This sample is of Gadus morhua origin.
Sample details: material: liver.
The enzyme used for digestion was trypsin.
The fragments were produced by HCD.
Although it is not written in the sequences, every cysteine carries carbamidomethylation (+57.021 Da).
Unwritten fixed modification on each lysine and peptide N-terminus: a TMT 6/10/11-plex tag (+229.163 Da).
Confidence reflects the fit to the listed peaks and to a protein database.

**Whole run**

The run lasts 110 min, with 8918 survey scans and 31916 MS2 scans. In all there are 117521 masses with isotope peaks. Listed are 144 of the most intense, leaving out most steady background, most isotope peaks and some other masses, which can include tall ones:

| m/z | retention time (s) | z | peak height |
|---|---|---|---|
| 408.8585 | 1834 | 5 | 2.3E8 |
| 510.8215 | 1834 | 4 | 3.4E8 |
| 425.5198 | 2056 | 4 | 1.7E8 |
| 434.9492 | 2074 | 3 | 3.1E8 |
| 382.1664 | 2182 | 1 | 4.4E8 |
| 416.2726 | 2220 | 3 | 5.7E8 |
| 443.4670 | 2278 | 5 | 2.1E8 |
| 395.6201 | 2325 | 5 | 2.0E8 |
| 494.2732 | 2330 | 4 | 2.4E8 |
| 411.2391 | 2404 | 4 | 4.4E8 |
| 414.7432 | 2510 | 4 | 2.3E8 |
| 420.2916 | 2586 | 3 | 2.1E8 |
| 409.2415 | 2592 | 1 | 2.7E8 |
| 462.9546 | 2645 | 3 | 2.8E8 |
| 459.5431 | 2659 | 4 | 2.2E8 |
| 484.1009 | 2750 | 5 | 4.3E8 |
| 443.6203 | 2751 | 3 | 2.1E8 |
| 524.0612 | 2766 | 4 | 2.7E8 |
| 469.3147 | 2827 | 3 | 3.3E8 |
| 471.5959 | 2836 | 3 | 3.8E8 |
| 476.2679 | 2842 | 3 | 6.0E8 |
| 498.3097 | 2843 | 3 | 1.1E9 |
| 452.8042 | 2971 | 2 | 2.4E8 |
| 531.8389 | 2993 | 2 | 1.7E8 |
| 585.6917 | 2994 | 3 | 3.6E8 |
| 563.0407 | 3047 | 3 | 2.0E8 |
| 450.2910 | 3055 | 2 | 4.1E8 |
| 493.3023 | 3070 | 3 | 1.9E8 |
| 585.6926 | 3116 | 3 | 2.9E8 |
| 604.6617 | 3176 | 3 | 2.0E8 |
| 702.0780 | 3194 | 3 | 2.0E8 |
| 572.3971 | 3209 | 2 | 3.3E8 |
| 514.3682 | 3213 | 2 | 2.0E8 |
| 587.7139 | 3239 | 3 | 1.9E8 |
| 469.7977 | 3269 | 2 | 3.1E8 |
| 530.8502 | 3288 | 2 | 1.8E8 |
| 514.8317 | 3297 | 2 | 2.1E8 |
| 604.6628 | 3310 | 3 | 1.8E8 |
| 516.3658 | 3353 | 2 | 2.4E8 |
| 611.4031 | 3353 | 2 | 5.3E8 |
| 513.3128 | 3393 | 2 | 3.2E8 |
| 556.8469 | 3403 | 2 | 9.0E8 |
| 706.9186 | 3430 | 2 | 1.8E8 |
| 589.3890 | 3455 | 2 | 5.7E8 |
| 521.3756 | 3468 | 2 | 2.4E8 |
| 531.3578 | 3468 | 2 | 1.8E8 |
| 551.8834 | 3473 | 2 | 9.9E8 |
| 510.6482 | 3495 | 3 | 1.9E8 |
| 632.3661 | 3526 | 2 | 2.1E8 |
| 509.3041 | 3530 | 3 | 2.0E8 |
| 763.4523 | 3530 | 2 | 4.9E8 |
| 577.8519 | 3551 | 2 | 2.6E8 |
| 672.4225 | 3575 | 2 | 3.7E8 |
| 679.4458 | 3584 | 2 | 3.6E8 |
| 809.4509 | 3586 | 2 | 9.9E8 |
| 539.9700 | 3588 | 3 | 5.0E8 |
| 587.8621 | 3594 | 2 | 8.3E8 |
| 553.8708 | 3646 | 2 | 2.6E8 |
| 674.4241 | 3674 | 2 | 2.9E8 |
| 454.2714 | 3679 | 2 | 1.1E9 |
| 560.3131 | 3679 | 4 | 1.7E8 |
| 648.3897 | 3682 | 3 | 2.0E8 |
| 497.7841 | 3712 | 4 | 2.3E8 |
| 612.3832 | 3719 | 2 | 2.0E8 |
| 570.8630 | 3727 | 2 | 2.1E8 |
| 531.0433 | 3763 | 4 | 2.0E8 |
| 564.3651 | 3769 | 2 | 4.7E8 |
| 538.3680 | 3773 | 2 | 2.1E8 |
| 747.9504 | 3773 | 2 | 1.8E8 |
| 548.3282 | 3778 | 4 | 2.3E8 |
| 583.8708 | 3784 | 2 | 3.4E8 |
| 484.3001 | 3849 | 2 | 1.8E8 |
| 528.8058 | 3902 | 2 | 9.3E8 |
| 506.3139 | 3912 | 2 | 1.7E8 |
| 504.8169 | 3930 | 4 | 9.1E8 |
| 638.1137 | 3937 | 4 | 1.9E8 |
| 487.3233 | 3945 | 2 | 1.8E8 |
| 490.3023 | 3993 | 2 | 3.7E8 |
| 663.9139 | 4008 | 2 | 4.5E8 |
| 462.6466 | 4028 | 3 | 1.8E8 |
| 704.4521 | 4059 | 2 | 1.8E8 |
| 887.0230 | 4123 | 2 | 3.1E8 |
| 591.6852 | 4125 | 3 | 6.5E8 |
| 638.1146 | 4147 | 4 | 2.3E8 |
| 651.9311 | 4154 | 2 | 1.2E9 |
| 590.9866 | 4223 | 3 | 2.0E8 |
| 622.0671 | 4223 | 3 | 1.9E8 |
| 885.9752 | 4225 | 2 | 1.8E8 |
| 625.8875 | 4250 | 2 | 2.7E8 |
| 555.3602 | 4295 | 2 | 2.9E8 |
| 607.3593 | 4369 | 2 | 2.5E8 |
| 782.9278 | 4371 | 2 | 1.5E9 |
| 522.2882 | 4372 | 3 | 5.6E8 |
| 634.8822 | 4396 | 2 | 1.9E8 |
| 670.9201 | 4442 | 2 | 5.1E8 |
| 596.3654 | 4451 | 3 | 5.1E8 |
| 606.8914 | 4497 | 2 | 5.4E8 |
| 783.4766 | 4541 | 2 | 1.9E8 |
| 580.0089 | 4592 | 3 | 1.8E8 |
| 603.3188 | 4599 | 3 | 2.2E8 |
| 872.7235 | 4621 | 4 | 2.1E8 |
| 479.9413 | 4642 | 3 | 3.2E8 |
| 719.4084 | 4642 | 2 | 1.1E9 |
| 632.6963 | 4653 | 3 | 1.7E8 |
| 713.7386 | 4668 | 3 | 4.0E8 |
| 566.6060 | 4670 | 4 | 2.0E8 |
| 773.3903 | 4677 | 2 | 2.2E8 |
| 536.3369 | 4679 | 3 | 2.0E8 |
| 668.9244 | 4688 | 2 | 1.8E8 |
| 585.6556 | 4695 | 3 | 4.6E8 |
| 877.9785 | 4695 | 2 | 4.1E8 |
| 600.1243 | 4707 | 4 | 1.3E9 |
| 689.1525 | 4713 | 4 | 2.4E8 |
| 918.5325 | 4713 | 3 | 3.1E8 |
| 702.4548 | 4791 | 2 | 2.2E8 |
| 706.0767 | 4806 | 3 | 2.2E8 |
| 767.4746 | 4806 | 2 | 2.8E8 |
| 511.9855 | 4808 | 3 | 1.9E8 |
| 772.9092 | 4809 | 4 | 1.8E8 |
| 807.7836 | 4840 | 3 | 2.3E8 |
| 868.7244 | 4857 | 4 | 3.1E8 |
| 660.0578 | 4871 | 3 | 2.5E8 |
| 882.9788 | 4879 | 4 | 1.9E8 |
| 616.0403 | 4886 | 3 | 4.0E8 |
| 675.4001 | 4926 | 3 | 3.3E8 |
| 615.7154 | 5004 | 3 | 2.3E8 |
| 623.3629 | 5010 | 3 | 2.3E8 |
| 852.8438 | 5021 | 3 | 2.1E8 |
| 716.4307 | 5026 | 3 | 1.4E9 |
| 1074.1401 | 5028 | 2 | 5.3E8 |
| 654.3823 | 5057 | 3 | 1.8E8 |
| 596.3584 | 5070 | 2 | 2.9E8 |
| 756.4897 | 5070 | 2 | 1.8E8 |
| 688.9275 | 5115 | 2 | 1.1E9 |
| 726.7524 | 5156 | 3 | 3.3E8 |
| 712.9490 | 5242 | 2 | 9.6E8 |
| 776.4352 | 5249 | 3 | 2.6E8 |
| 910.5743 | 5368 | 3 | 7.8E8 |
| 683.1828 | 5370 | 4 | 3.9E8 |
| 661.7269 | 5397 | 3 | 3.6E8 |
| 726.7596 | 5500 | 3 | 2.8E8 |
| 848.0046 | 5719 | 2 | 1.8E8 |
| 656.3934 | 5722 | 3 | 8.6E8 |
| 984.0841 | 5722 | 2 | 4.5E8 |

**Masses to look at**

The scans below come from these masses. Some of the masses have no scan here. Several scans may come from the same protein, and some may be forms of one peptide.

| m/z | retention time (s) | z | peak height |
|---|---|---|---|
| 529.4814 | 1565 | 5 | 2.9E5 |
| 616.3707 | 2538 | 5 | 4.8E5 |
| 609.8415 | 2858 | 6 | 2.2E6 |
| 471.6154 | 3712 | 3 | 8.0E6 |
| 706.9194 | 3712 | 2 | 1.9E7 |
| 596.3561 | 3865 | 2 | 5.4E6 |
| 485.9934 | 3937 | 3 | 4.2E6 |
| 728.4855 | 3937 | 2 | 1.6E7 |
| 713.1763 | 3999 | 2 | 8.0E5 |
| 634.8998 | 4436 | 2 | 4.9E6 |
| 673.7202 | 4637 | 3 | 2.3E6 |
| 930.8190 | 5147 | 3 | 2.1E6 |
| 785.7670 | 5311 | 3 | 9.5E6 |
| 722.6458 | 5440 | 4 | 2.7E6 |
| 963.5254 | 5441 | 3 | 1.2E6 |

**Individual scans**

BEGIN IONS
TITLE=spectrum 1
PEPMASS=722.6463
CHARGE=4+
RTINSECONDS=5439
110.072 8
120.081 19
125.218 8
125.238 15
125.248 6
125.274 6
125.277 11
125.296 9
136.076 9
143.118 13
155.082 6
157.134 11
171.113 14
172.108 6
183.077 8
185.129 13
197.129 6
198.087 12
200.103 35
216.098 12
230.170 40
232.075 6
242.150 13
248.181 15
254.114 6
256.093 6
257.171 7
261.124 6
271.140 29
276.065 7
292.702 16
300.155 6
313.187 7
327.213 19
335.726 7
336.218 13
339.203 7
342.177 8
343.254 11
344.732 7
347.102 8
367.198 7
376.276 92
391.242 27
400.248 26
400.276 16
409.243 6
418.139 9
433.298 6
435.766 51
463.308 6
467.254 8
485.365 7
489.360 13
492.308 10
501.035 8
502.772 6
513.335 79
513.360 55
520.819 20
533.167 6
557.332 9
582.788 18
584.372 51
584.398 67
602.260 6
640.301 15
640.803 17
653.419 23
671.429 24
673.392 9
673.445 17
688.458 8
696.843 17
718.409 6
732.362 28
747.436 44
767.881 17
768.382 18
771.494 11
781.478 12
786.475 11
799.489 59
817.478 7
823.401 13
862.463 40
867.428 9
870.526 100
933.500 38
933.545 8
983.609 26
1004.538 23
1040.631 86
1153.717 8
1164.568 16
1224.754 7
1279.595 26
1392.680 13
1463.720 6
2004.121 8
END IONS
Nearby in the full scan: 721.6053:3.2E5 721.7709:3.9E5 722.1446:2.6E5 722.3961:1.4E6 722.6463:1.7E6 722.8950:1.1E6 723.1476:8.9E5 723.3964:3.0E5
Explained peaks: 376.276 -> y(1), 513.335 -> y(2), 257.171 -> y(2) 2+, 584.372 -> y(3), 747.436 -> y(4), 862.463 -> y(5), 933.500 -> y(6), 467.254 -> y(6) 2+, 1004.538 -> y(7), 502.772 -> y(7) 2+, 1164.568 -> y(8), 582.788 -> y(8) 2+, 1279.595 -> y(9), 640.301 -> y(9) 2+, 1392.680 -> y(10), 696.843 -> y(10) 2+, 1463.720 -> y(11), 732.362 -> y(11) 2+, 767.881 -> y(12) 2+, 867.428 -> y(14) 2+, 343.254 -> b(1), 400.276 -> b(2), 513.360 -> b(3), 584.398 -> b(4), 671.429 -> b(5), 799.489 -> b(6), 870.526 -> b(7), 983.609 -> b(8), 1040.631 -> b(9), 1153.717 -> b(10), 1224.754 -> b(11), 823.401 -> y(13)-NH3 2+, 653.419 -> b(5)-H2O, 781.478 -> b(6)-H2O, 485.365 -> a(3), 771.494 -> a(6), 143.118 -> int GI-CO, 157.134 -> int IA-CO, 171.113 -> int GI, 172.108 -> int QA-CO, 185.129 -> int IA, 198.087 -> int SQ-H2O, 200.103 -> int QA, 216.098 -> int SQ, 232.075 -> int CA, 242.150 -> int GIA, 271.140 -> int AQA, 276.065 -> int DC, 300.155 -> int ALD, 313.187 -> int QAL, 342.177 -> int AQAA, 347.102 -> int DCA, 418.139 -> int DCAA, 110.072 -> immonium H, 136.076 -> immonium Y, 230.170 -> intact tag, 640.803 -> y(9) 2+ iso1, 768.382 -> y(12) 2+ iso1
First choice: IGIASQALGIAQAALDCAADYAHK as its M+1 isotope
P(correct): 0.99

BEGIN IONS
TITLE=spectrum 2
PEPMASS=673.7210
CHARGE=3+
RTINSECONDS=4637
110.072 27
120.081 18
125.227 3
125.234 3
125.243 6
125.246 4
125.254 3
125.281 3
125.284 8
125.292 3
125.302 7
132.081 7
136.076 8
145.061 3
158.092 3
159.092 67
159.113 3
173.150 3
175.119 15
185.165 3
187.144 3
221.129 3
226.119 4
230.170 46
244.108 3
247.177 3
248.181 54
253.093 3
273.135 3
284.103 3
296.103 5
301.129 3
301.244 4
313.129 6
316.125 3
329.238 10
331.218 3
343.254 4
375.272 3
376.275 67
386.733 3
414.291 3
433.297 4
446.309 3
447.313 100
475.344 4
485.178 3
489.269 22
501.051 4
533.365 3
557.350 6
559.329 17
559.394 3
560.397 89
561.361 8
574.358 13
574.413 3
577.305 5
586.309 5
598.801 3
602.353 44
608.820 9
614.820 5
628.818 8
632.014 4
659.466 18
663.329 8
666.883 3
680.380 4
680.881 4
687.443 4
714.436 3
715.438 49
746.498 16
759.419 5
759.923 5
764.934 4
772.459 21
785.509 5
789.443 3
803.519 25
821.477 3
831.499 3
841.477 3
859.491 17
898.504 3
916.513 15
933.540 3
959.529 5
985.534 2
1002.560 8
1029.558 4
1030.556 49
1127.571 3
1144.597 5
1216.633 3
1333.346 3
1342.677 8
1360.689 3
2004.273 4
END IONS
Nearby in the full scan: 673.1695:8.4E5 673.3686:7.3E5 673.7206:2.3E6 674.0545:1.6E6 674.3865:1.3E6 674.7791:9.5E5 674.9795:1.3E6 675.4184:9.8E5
Explained peaks: 376.275 -> y(1), 447.313 -> y(2), 560.397 -> y(3), 659.466 -> y(4), 746.498 -> y(5), 803.519 -> y(6), 329.238 -> b(1), 489.269 -> b(2), 602.353 -> b(3), 715.438 -> b(4), 772.459 -> b(5), 859.491 -> b(6), 916.513 -> b(7), 1030.556 -> b(8), 1216.633 -> b(9), 1360.689 -> b(11), 785.509 -> y(6)-H2O, 841.477 -> b(6)-H2O, 898.504 -> b(7)-H2O, 1342.677 -> b(11)-H2O, 301.244 -> a(1), 574.358 -> a(3), 687.443 -> a(4), 831.499 -> a(6), 1002.560 -> a(8), 145.061 -> int GS, 244.108 -> int WG, 273.135 -> int NW-CO, 301.129 -> int NW, 316.125 -> int GSGN, 159.092 -> immonium W, 230.170 -> intact tag
First choice: VCIIGSGNWGSVIAK
P(correct): 0.99

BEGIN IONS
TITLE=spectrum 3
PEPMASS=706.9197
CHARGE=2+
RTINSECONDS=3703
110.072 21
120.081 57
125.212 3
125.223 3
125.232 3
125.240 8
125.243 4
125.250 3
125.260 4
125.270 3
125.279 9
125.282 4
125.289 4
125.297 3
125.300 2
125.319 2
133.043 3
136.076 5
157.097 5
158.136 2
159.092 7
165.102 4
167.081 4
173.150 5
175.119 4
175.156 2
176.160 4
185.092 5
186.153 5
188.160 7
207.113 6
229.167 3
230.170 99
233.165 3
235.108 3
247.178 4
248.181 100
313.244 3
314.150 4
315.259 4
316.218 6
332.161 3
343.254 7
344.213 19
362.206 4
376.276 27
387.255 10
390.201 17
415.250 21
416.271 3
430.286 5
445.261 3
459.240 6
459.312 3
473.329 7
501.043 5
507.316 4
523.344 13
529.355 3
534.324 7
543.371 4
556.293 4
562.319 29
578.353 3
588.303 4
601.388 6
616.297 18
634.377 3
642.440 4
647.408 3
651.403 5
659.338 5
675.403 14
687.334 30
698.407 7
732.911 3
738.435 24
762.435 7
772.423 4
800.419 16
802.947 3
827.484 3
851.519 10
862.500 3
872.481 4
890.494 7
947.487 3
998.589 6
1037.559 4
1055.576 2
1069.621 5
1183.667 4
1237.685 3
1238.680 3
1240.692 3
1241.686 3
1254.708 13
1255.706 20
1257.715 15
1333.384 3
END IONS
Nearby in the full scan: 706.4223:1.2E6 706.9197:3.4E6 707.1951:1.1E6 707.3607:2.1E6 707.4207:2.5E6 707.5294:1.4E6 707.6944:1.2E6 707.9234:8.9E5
Explained peaks: 376.276 -> y(1), 523.344 -> y(2), 651.403 -> y(3), 738.435 -> y(4), 851.519 -> y(5), 998.589 -> y(6), 1069.621 -> y(7), 344.213 -> b(1), 415.250 -> b(2), 562.319 -> b(3), 675.403 -> b(4), 762.435 -> b(5), 890.494 -> b(6), 1037.559 -> b(7), 634.377 -> y(3)-NH3, 872.481 -> b(6)-H2O, 316.218 -> a(1), 387.255 -> a(2), 534.324 -> a(3), 647.408 -> a(4), 862.500 -> a(6), 698.407 -> precursor-NH3 2+, 120.081 -> immonium F, 230.170 -> intact tag
First choice: NAFISQFK
P(correct): 0.99

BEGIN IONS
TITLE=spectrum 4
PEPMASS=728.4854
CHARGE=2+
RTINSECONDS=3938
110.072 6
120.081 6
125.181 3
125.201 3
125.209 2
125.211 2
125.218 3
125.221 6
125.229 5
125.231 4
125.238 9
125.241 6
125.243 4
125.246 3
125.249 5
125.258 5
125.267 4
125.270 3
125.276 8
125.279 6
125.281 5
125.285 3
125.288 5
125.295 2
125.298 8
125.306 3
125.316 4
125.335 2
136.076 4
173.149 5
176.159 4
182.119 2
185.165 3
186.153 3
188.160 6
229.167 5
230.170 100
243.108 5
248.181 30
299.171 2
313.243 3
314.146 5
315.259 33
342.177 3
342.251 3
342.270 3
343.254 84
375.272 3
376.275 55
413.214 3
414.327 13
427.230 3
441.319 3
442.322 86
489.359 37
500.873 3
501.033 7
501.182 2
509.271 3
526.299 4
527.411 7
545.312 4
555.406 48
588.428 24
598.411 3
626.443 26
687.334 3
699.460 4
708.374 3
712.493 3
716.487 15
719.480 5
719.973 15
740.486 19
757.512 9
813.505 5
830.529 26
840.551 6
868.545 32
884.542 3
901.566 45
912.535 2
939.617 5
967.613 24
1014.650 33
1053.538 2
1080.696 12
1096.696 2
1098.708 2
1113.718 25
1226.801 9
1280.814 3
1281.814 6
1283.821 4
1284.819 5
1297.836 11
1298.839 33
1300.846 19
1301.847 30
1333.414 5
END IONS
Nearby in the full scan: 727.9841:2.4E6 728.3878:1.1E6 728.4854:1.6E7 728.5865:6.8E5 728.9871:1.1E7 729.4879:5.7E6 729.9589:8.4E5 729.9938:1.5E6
Explained peaks: 376.275 -> y(1), 489.359 -> y(2), 588.428 -> y(3), 716.487 -> y(4), 830.529 -> y(5), 901.566 -> y(6), 1014.650 -> y(7), 1113.718 -> y(8), 343.254 -> b(1), 442.322 -> b(2), 555.406 -> b(3), 626.443 -> b(4), 740.486 -> b(5), 868.545 -> b(6), 967.613 -> b(7), 1080.696 -> b(8), 699.460 -> y(4)-NH3, 813.505 -> y(5)-NH3, 884.542 -> y(6)-NH3, 1096.696 -> y(8)-NH3, 315.259 -> a(1), 414.327 -> a(2), 527.411 -> a(3), 712.493 -> a(5), 840.551 -> a(6), 939.617 -> a(7), 719.480 -> precursor-H2O 2+, 719.973 -> precursor-NH3 2+, 243.108 -> int NQ, 299.171 -> int IAN, 314.146 -> int ANQ, 342.177 -> int NQV, 413.214 -> int ANQV, 427.230 -> int IANQ, 230.170 -> intact tag
First choice: LVIANQVLK
P(correct): 0.99

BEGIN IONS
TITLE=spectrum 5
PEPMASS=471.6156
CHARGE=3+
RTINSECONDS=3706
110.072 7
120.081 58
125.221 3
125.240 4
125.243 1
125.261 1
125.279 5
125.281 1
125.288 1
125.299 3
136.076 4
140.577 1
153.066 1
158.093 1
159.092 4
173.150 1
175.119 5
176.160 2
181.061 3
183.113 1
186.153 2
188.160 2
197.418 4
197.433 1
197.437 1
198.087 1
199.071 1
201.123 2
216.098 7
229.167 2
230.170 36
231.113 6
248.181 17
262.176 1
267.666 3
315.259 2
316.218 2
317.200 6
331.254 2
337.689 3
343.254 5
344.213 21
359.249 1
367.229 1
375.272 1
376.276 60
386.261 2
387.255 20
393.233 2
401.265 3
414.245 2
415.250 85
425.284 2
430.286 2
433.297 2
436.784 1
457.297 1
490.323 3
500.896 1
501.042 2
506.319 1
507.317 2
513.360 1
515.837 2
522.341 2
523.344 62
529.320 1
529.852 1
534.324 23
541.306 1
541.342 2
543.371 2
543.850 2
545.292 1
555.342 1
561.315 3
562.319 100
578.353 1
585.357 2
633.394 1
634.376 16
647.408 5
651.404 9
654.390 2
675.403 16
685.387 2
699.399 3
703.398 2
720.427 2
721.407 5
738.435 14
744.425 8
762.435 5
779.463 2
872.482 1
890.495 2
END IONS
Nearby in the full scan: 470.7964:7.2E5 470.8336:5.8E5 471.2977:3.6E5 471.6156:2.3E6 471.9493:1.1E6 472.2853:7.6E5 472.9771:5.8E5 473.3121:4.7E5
The same neutral mass as scan 3, at another charge and at about the same time. Recurring here: that scan's b(3), b(4), b(5), b(6), y(1), y(2), y(3) and y(4).
Explained peaks: 376.276 -> y(1), 523.344 -> y(2), 262.176 -> y(2) 2+, 651.404 -> y(3), 738.435 -> y(4), 344.213 -> b(1), 415.250 -> b(2), 562.319 -> b(3), 675.403 -> b(4), 762.435 -> b(5), 890.495 -> b(6), 359.249 -> y(1)-NH3, 506.319 -> y(2)-NH3, 633.394 -> y(3)-H2O, 634.376 -> y(3)-NH3, 720.427 -> y(4)-H2O, 721.407 -> y(4)-NH3, 545.292 -> b(3)-NH3, 744.425 -> b(5)-H2O, 872.482 -> b(6)-H2O, 316.218 -> a(1), 387.255 -> a(2), 534.324 -> a(3), 647.408 -> a(4), 183.113 -> int IS-H2O, 198.087 -> int SQ-H2O, 201.123 -> int IS, 216.098 -> int SQ, 120.081 -> immonium F, 230.170 -> intact tag
First choice: NAFISQFK
P(correct): 0.99

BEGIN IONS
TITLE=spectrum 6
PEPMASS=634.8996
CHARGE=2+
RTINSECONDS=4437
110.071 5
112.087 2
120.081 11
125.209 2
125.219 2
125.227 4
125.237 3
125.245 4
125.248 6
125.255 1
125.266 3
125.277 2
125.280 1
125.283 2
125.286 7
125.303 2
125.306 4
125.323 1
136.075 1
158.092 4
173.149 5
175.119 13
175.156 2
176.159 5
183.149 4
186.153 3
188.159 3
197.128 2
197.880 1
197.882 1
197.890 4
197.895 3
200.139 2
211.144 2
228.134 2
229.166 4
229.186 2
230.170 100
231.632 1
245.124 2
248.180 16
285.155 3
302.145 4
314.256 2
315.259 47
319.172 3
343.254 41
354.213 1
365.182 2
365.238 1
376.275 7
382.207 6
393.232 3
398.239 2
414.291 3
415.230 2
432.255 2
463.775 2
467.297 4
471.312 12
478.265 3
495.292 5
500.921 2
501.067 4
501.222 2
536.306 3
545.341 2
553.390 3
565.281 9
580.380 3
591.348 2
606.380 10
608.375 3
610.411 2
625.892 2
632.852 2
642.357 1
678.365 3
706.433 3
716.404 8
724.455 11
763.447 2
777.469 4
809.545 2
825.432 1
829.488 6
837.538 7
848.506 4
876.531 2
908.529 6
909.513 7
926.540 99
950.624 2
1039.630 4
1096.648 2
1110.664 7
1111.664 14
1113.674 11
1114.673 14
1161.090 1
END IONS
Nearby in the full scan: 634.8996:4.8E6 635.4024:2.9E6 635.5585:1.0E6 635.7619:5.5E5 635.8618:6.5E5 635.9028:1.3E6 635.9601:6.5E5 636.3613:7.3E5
Explained peaks: 175.119 -> y(1), 319.172 -> y(3), 432.255 -> y(4), 545.341 -> y(5), 716.404 -> y(7), 829.488 -> y(8), 926.540 -> y(9), 463.775 -> y(9) 2+, 343.254 -> b(1), 553.390 -> b(3), 610.411 -> b(4), 724.455 -> b(5), 837.538 -> b(6), 950.624 -> b(7), 158.092 -> y(1)-NH3, 245.124 -> y(2)-NH3, 302.145 -> y(3)-NH3, 415.230 -> y(4)-NH3, 642.357 -> y(6)-NH3, 908.529 -> y(9)-H2O, 909.513 -> y(9)-NH3, 315.259 -> a(1), 809.545 -> a(6), 625.892 -> precursor-H2O 2+, 183.149 -> int PL-CO, 200.139 -> int NL-CO, 211.144 -> int PL, 228.134 -> int NL, 285.155 -> int LGN, 382.207 -> int PLGN, 398.239 -> int LGNL, 495.292 -> int PLGNL, 608.375 -> int PLGNLL, 112.087 -> immonium R-NH3, 230.170 -> intact tag
First choice: IPLGNLLGSR
P(correct): 0.99
Looks chimeric with: YLTVAAVFR (2+, m/z 634.88): 706.433 -> b(4), 763.447 -> y(7), 777.469 -> b(5), 848.506 -> b(6), 876.531 -> y(8)

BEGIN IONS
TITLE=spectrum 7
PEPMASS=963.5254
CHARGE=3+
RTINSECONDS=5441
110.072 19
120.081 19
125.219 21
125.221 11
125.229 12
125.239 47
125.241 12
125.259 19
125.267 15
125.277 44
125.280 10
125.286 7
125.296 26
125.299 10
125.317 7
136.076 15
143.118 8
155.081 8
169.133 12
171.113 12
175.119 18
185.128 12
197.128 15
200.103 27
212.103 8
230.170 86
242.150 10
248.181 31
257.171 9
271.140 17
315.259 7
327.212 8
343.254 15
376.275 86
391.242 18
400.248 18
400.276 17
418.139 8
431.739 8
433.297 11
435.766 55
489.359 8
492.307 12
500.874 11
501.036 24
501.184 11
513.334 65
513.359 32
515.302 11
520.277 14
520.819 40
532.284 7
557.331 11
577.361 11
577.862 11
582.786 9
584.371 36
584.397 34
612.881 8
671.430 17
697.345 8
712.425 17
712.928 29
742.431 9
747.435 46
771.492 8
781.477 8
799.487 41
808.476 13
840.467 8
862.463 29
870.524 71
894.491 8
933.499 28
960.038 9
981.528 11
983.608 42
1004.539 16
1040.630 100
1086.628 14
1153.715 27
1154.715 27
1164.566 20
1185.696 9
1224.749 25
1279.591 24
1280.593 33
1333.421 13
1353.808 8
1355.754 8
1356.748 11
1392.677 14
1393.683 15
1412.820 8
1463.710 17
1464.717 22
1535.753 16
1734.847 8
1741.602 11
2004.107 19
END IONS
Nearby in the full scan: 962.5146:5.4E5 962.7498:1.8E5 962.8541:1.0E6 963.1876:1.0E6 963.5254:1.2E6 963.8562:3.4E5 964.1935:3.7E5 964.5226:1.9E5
Explained peaks: 376.275 -> y(1), 513.334 -> y(2), 257.171 -> y(2) 2+, 584.371 -> y(3), 747.435 -> y(4), 862.463 -> y(5), 431.739 -> y(5) 2+, 933.499 -> y(6), 1004.539 -> y(7), 1164.566 -> y(8), 582.786 -> y(8) 2+, 1279.591 -> y(9), 1392.677 -> y(10), 1463.710 -> y(11), 343.254 -> b(1), 400.276 -> b(2), 513.359 -> b(3), 584.397 -> b(4), 671.430 -> b(5), 799.487 -> b(6), 870.524 -> b(7), 983.608 -> b(8), 1040.630 -> b(9), 1153.715 -> b(10), 1224.749 -> b(11), 781.477 -> b(6)-H2O, 315.259 -> a(1), 771.492 -> a(6), 143.118 -> int GI-CO, 171.113 -> int GI, 185.128 -> int IA, 200.103 -> int QA, 242.150 -> int GIA, 271.140 -> int AQA, 418.139 -> int DCAA, 110.072 -> immonium H, 136.076 -> immonium Y, 230.170 -> intact tag, 1154.715 -> b(10) iso1, 1280.593 -> y(9) iso1, 1393.683 -> y(10) iso1, 1464.717 -> y(11) iso1
First choice: IGIASQALGIAQAALDCAADYAHK as its M+2 isotope
P(correct): 0.99

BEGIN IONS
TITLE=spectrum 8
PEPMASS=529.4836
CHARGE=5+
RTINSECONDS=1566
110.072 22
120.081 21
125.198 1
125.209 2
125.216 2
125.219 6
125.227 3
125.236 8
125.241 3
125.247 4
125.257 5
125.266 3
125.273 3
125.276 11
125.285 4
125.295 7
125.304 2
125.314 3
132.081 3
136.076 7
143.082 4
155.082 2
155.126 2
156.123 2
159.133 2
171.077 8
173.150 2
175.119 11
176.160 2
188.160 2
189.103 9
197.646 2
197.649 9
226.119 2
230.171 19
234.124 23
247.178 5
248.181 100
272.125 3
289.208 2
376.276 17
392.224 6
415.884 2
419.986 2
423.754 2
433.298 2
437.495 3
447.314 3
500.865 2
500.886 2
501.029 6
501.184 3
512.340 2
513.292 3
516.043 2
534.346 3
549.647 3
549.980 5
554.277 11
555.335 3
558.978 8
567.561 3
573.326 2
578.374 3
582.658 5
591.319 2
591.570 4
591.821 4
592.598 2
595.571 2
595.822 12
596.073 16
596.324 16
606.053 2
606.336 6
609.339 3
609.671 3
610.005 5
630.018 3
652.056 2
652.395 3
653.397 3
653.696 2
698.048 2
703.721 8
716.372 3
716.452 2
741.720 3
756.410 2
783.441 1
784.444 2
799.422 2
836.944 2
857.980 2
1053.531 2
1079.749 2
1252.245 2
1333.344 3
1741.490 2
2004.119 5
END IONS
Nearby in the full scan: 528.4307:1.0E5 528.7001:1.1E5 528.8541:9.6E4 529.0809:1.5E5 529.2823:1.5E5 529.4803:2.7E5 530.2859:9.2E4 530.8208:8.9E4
Explained peaks: no ion series assigned
First choice: unidentified

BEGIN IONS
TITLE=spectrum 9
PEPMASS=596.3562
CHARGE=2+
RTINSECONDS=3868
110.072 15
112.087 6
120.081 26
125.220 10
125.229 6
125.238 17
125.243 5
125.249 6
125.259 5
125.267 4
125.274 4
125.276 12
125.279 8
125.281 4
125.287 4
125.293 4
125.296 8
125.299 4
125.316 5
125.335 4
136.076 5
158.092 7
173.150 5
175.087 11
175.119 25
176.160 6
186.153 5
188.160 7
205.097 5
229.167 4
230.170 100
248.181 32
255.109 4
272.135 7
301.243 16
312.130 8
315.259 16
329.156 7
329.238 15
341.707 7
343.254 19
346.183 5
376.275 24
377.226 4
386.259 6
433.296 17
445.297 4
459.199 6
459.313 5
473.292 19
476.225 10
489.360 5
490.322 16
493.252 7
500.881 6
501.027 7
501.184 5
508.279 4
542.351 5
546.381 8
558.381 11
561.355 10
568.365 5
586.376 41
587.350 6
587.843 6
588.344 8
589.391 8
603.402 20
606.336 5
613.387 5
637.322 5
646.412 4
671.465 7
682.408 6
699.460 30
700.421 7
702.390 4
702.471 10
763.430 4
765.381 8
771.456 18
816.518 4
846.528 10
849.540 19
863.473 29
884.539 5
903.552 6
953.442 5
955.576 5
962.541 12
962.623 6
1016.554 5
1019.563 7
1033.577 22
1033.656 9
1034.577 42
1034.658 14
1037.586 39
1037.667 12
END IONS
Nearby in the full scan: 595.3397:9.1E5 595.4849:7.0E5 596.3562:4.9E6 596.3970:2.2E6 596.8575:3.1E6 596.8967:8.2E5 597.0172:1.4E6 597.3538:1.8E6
Explained peaks: 175.119 -> y(1), 346.183 -> y(3), 493.252 -> y(4), 606.336 -> y(5), 863.473 -> y(8), 329.238 -> b(1), 386.259 -> b(2), 473.292 -> b(3), 586.376 -> b(4), 699.460 -> b(5), 846.528 -> b(6), 903.552 -> b(7), 158.092 -> y(1)-NH3, 272.135 -> y(2)-NH3, 329.156 -> y(3)-NH3, 476.225 -> y(4)-NH3, 702.390 -> y(6)-NH3, 568.365 -> b(4)-H2O, 301.243 -> a(1), 445.297 -> a(3), 558.381 -> a(4), 671.465 -> a(5), 587.350 -> precursor-H2O 2+, 587.843 -> precursor-NH3 2+, 112.087 -> immonium R-NH3, 120.081 -> immonium F, 230.170 -> intact tag, 588.344 -> precursor-NH3 2+ iso1
First choice: VGSLIFGNR
P(correct): 0.99
Looks chimeric with: IFVGGIK (2+, m/z 596.40): 376.275 -> y(1), 489.360 -> y(2), 490.322 -> b(2), 546.381 -> y(3), 589.391 -> b(3), 603.402 -> y(4), 646.412 -> b(4), 702.471 -> y(5), 816.518 -> b(6), 849.540 -> y(6)

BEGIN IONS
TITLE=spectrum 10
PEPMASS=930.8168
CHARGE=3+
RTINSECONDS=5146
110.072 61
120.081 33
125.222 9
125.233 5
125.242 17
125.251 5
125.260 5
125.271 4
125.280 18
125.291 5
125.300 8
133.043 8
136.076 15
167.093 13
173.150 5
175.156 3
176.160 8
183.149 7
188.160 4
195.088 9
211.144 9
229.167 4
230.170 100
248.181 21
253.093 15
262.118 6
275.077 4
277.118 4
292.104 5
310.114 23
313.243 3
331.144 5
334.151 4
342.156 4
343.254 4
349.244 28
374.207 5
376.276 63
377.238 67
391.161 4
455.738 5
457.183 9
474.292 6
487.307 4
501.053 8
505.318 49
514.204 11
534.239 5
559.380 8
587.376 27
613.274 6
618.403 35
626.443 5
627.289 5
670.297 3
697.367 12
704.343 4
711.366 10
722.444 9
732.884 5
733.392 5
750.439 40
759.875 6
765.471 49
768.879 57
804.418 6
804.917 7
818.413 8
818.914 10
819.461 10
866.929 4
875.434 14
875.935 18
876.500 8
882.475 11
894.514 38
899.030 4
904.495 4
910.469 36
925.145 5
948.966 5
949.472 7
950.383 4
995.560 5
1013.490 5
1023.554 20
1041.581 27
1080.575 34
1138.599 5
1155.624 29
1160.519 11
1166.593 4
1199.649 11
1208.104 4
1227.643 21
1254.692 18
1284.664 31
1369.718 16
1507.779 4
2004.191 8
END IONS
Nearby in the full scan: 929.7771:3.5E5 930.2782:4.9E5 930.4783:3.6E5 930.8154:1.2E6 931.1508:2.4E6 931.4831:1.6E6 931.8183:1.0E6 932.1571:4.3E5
Explained peaks: 376.276 -> y(1), 505.318 -> y(2), 618.403 -> y(3), 765.471 -> y(4), 894.514 -> y(5), 1041.581 -> y(6), 1155.624 -> y(7), 1254.692 -> y(8), 1369.718 -> y(9), 377.238 -> b(1), 474.292 -> b(2), 587.376 -> b(3), 750.439 -> b(4), 910.469 -> b(5), 1023.554 -> b(6), 1080.575 -> b(7), 1227.643 -> b(8), 1284.664 -> b(9), 711.366 -> b(10) 2+, 768.879 -> b(11) 2+, 818.413 -> b(12) 2+, 875.434 -> b(13) 2+, 948.966 -> b(14) 2+, 1013.490 -> b(15) 2+, 487.307 -> y(2)-H2O, 876.500 -> y(5)-H2O, 1138.599 -> y(7)-NH3, 875.935 -> y(13)-NH3 2+, 759.875 -> b(11)-H2O 2+, 866.929 -> b(13)-NH3 2+, 349.244 -> a(1), 559.380 -> a(3), 722.444 -> a(4), 882.475 -> a(5), 995.560 -> a(6), 1199.649 -> a(8), 925.145 -> precursor-NH3 3+, 167.093 -> int GH-CO, 183.149 -> int PL-CO, 195.088 -> int GH, 211.144 -> int PL, 253.093 -> int HD, 262.118 -> int NF, 277.118 -> int FE, 310.114 -> int GHD, 331.144 -> int CLG, 342.156 -> int FGH, 374.207 -> int PLY, 391.161 -> int NFE, 457.183 -> int FGHD, 534.239 -> int PLYC, 704.343 -> int PLYCLG, 110.072 -> immonium H, 120.081 -> immonium F, 133.043 -> immonium C(cam), 136.076 -> immonium Y, 230.170 -> intact tag, 818.914 -> b(12) 2+ iso1, 949.472 -> b(14) 2+ iso1
First choice: FPLYCLGFGHDVNFEFLEK
P(correct): 0.99

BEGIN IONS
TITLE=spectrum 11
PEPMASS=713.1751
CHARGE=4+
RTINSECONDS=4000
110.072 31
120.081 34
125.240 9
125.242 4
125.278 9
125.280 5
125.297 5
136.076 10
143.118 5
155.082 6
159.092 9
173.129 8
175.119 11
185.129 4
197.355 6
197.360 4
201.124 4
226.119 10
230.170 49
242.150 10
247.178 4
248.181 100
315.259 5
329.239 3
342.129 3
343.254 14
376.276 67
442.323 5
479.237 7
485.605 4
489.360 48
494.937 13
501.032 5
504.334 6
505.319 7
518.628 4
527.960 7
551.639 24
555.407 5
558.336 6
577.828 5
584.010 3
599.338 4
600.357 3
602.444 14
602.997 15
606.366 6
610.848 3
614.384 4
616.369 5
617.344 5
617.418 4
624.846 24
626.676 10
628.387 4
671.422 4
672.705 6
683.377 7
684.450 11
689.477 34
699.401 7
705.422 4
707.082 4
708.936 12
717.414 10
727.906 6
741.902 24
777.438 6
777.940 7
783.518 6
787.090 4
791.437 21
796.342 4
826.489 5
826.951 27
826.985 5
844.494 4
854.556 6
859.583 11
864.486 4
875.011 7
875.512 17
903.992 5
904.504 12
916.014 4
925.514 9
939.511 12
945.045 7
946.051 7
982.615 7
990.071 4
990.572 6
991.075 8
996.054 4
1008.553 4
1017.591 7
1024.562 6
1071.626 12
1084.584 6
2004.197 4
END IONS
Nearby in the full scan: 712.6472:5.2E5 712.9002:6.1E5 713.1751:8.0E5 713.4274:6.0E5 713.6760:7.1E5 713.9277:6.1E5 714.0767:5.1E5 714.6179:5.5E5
Explained peaks: 376.276 -> y(1), 489.360 -> y(2), 602.444 -> y(3), 689.477 -> y(4), 859.583 -> y(6), 684.450 -> y(12) 2+, 343.254 -> b(1), 624.846 -> b(6) 2+, 741.902 -> b(8) 2+, 494.937 -> b(8) 3+, 791.437 -> b(9) 2+, 527.960 -> b(9) 3+, 826.951 -> b(10) 2+, 551.639 -> b(10) 3+, 903.992 -> b(12) 2+, 602.997 -> b(12) 3+, 939.511 -> b(13) 2+, 626.676 -> b(13) 3+, 996.054 -> b(14) 2+, 1024.562 -> b(15) 2+, 683.377 -> b(15) 3+, 315.259 -> a(1), 155.082 -> int PG, 173.129 -> int IS-CO, 185.129 -> int AI, 201.124 -> int IS, 226.119 -> int APG, 242.150 -> int GAI, 110.072 -> immonium H, 230.170 -> intact tag
First choice: LCEQMKPHVAPGAIGISLIK
P(correct): 0.98

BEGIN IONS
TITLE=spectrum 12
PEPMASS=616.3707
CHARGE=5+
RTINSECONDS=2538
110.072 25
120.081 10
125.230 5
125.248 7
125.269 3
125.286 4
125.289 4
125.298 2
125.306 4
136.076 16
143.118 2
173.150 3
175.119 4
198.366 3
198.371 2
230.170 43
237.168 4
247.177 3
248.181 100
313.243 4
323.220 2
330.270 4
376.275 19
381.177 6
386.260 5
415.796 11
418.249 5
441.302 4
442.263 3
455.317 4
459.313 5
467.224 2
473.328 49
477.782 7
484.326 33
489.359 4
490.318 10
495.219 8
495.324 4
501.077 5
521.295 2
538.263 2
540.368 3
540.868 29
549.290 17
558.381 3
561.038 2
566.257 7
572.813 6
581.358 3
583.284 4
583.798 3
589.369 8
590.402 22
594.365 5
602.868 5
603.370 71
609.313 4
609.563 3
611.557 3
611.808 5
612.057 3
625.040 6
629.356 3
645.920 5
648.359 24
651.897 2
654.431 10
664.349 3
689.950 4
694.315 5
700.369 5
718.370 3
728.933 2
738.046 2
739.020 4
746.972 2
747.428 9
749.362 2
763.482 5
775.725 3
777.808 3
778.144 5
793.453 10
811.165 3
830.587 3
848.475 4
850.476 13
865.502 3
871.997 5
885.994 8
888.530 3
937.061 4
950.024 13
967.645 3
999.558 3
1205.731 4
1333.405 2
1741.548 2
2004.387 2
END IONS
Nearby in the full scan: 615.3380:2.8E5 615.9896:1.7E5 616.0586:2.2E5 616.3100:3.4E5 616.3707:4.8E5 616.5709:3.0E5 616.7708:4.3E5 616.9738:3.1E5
Explained peaks: 376.275 -> y(1), 473.328 -> y(2), 237.168 -> y(2) 2+, 830.587 -> y(3), 415.796 -> y(3) 2+, 967.645 -> y(4), 484.326 -> y(4) 2+, 323.220 -> y(4) 3+, 540.868 -> y(5) 2+, 590.402 -> y(6) 2+, 654.431 -> y(7) 2+, 689.950 -> y(8) 2+, 746.972 -> y(9) 2+, 888.530 -> y(12) 2+, 937.061 -> y(13) 2+, 625.040 -> y(13) 3+, 777.808 -> y(15) 3+, 418.249 -> b(2), 549.290 -> b(3), 648.359 -> b(4), 747.428 -> b(5), 848.475 -> b(6), 1205.731 -> b(7), 603.370 -> b(7) 2+, 651.897 -> b(8) 2+, 728.933 -> b(10) 2+, 793.453 -> b(11) 2+, 850.476 -> b(12) 2+, 885.994 -> b(13) 2+, 950.024 -> b(14) 2+, 999.558 -> b(15) 2+, 455.317 -> y(2)-H2O, 645.920 -> y(7)-NH3 2+, 594.365 -> b(7)-H2O 2+, 521.295 -> a(3), 381.177 -> int PPGE, 441.302 -> int TK-H2O, 459.313 -> int TK, 495.219 -> int PPGEN, 495.324 -> int HK, 540.368 -> int VTK-H2O, 558.381 -> int VTK, 566.257 -> int PPGENA, 110.072 -> immonium H, 230.170 -> intact tag, 778.144 -> y(15) 3+ iso1
First choice: TSMVVTKPPGENAQVLHKPK
P(correct): 0.99

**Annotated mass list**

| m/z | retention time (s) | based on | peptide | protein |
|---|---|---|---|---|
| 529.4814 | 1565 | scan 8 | not assigned | - |
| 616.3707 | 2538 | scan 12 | TSMVVTKPPGENAQVLHKPK | Uncharacterized protein (A0A8C4ZQM6) |
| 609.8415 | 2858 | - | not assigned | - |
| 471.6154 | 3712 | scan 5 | NAFISQFK | Uncharacterized protein (A0A8C4ZQM6) |
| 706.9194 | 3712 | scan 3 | NAFISQFK | Uncharacterized protein (A0A8C4ZQM6) |
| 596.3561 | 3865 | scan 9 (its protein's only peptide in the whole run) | VGSLIFGNR | snrpg (rests on one peptide) |
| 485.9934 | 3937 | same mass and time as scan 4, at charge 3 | LVIANQVLK | acads |
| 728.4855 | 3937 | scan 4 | LVIANQVLK | acads |
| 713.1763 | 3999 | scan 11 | LCEQMKPHVAPGAIGISLIK | Glycerol-3-phosphate dehydrogenase [NAD(+)] (A0A8C5F6E2) |
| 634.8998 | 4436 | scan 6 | IPLGNLLGSR | acads |
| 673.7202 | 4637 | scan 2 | VCIIGSGNWGSVIAK | Glycerol-3-phosphate dehydrogenase [NAD(+)] (A0A8C5F6E2) |
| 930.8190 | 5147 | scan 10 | FPLYCLGFGHDVNFEFLEK | Uncharacterized protein (A0A8C4ZQM6) |
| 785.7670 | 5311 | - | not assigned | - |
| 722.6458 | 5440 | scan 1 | IGIASQALGIAQAALDCAADYAHK as its M+1 isotope | acads |
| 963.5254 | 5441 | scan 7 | IGIASQALGIAQAALDCAADYAHK as its M+2 isotope | acads |

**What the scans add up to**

- Scans 1, 4, 6 and 7: 3 peptides of short-chain acyl-CoA dehydrogenase (acads, A0A8C5CIY4). These scans cover residues 248-257, 273-296 and 400-408 of its 412 residues.
- Scans 2 and 11: 2 peptides of Glycerol-3-phosphate dehydrogenase [NAD(+)] (A0A8C5F6E2). These scans cover residues 9-23 and 104-123 of its 352 residues.
- Scans 3, 5, 10 and 12: 3 peptides of Uncharacterized protein (A0A8C4ZQM6). These scans cover residues 57-64, 380-398 and 551-570 of its 741 residues.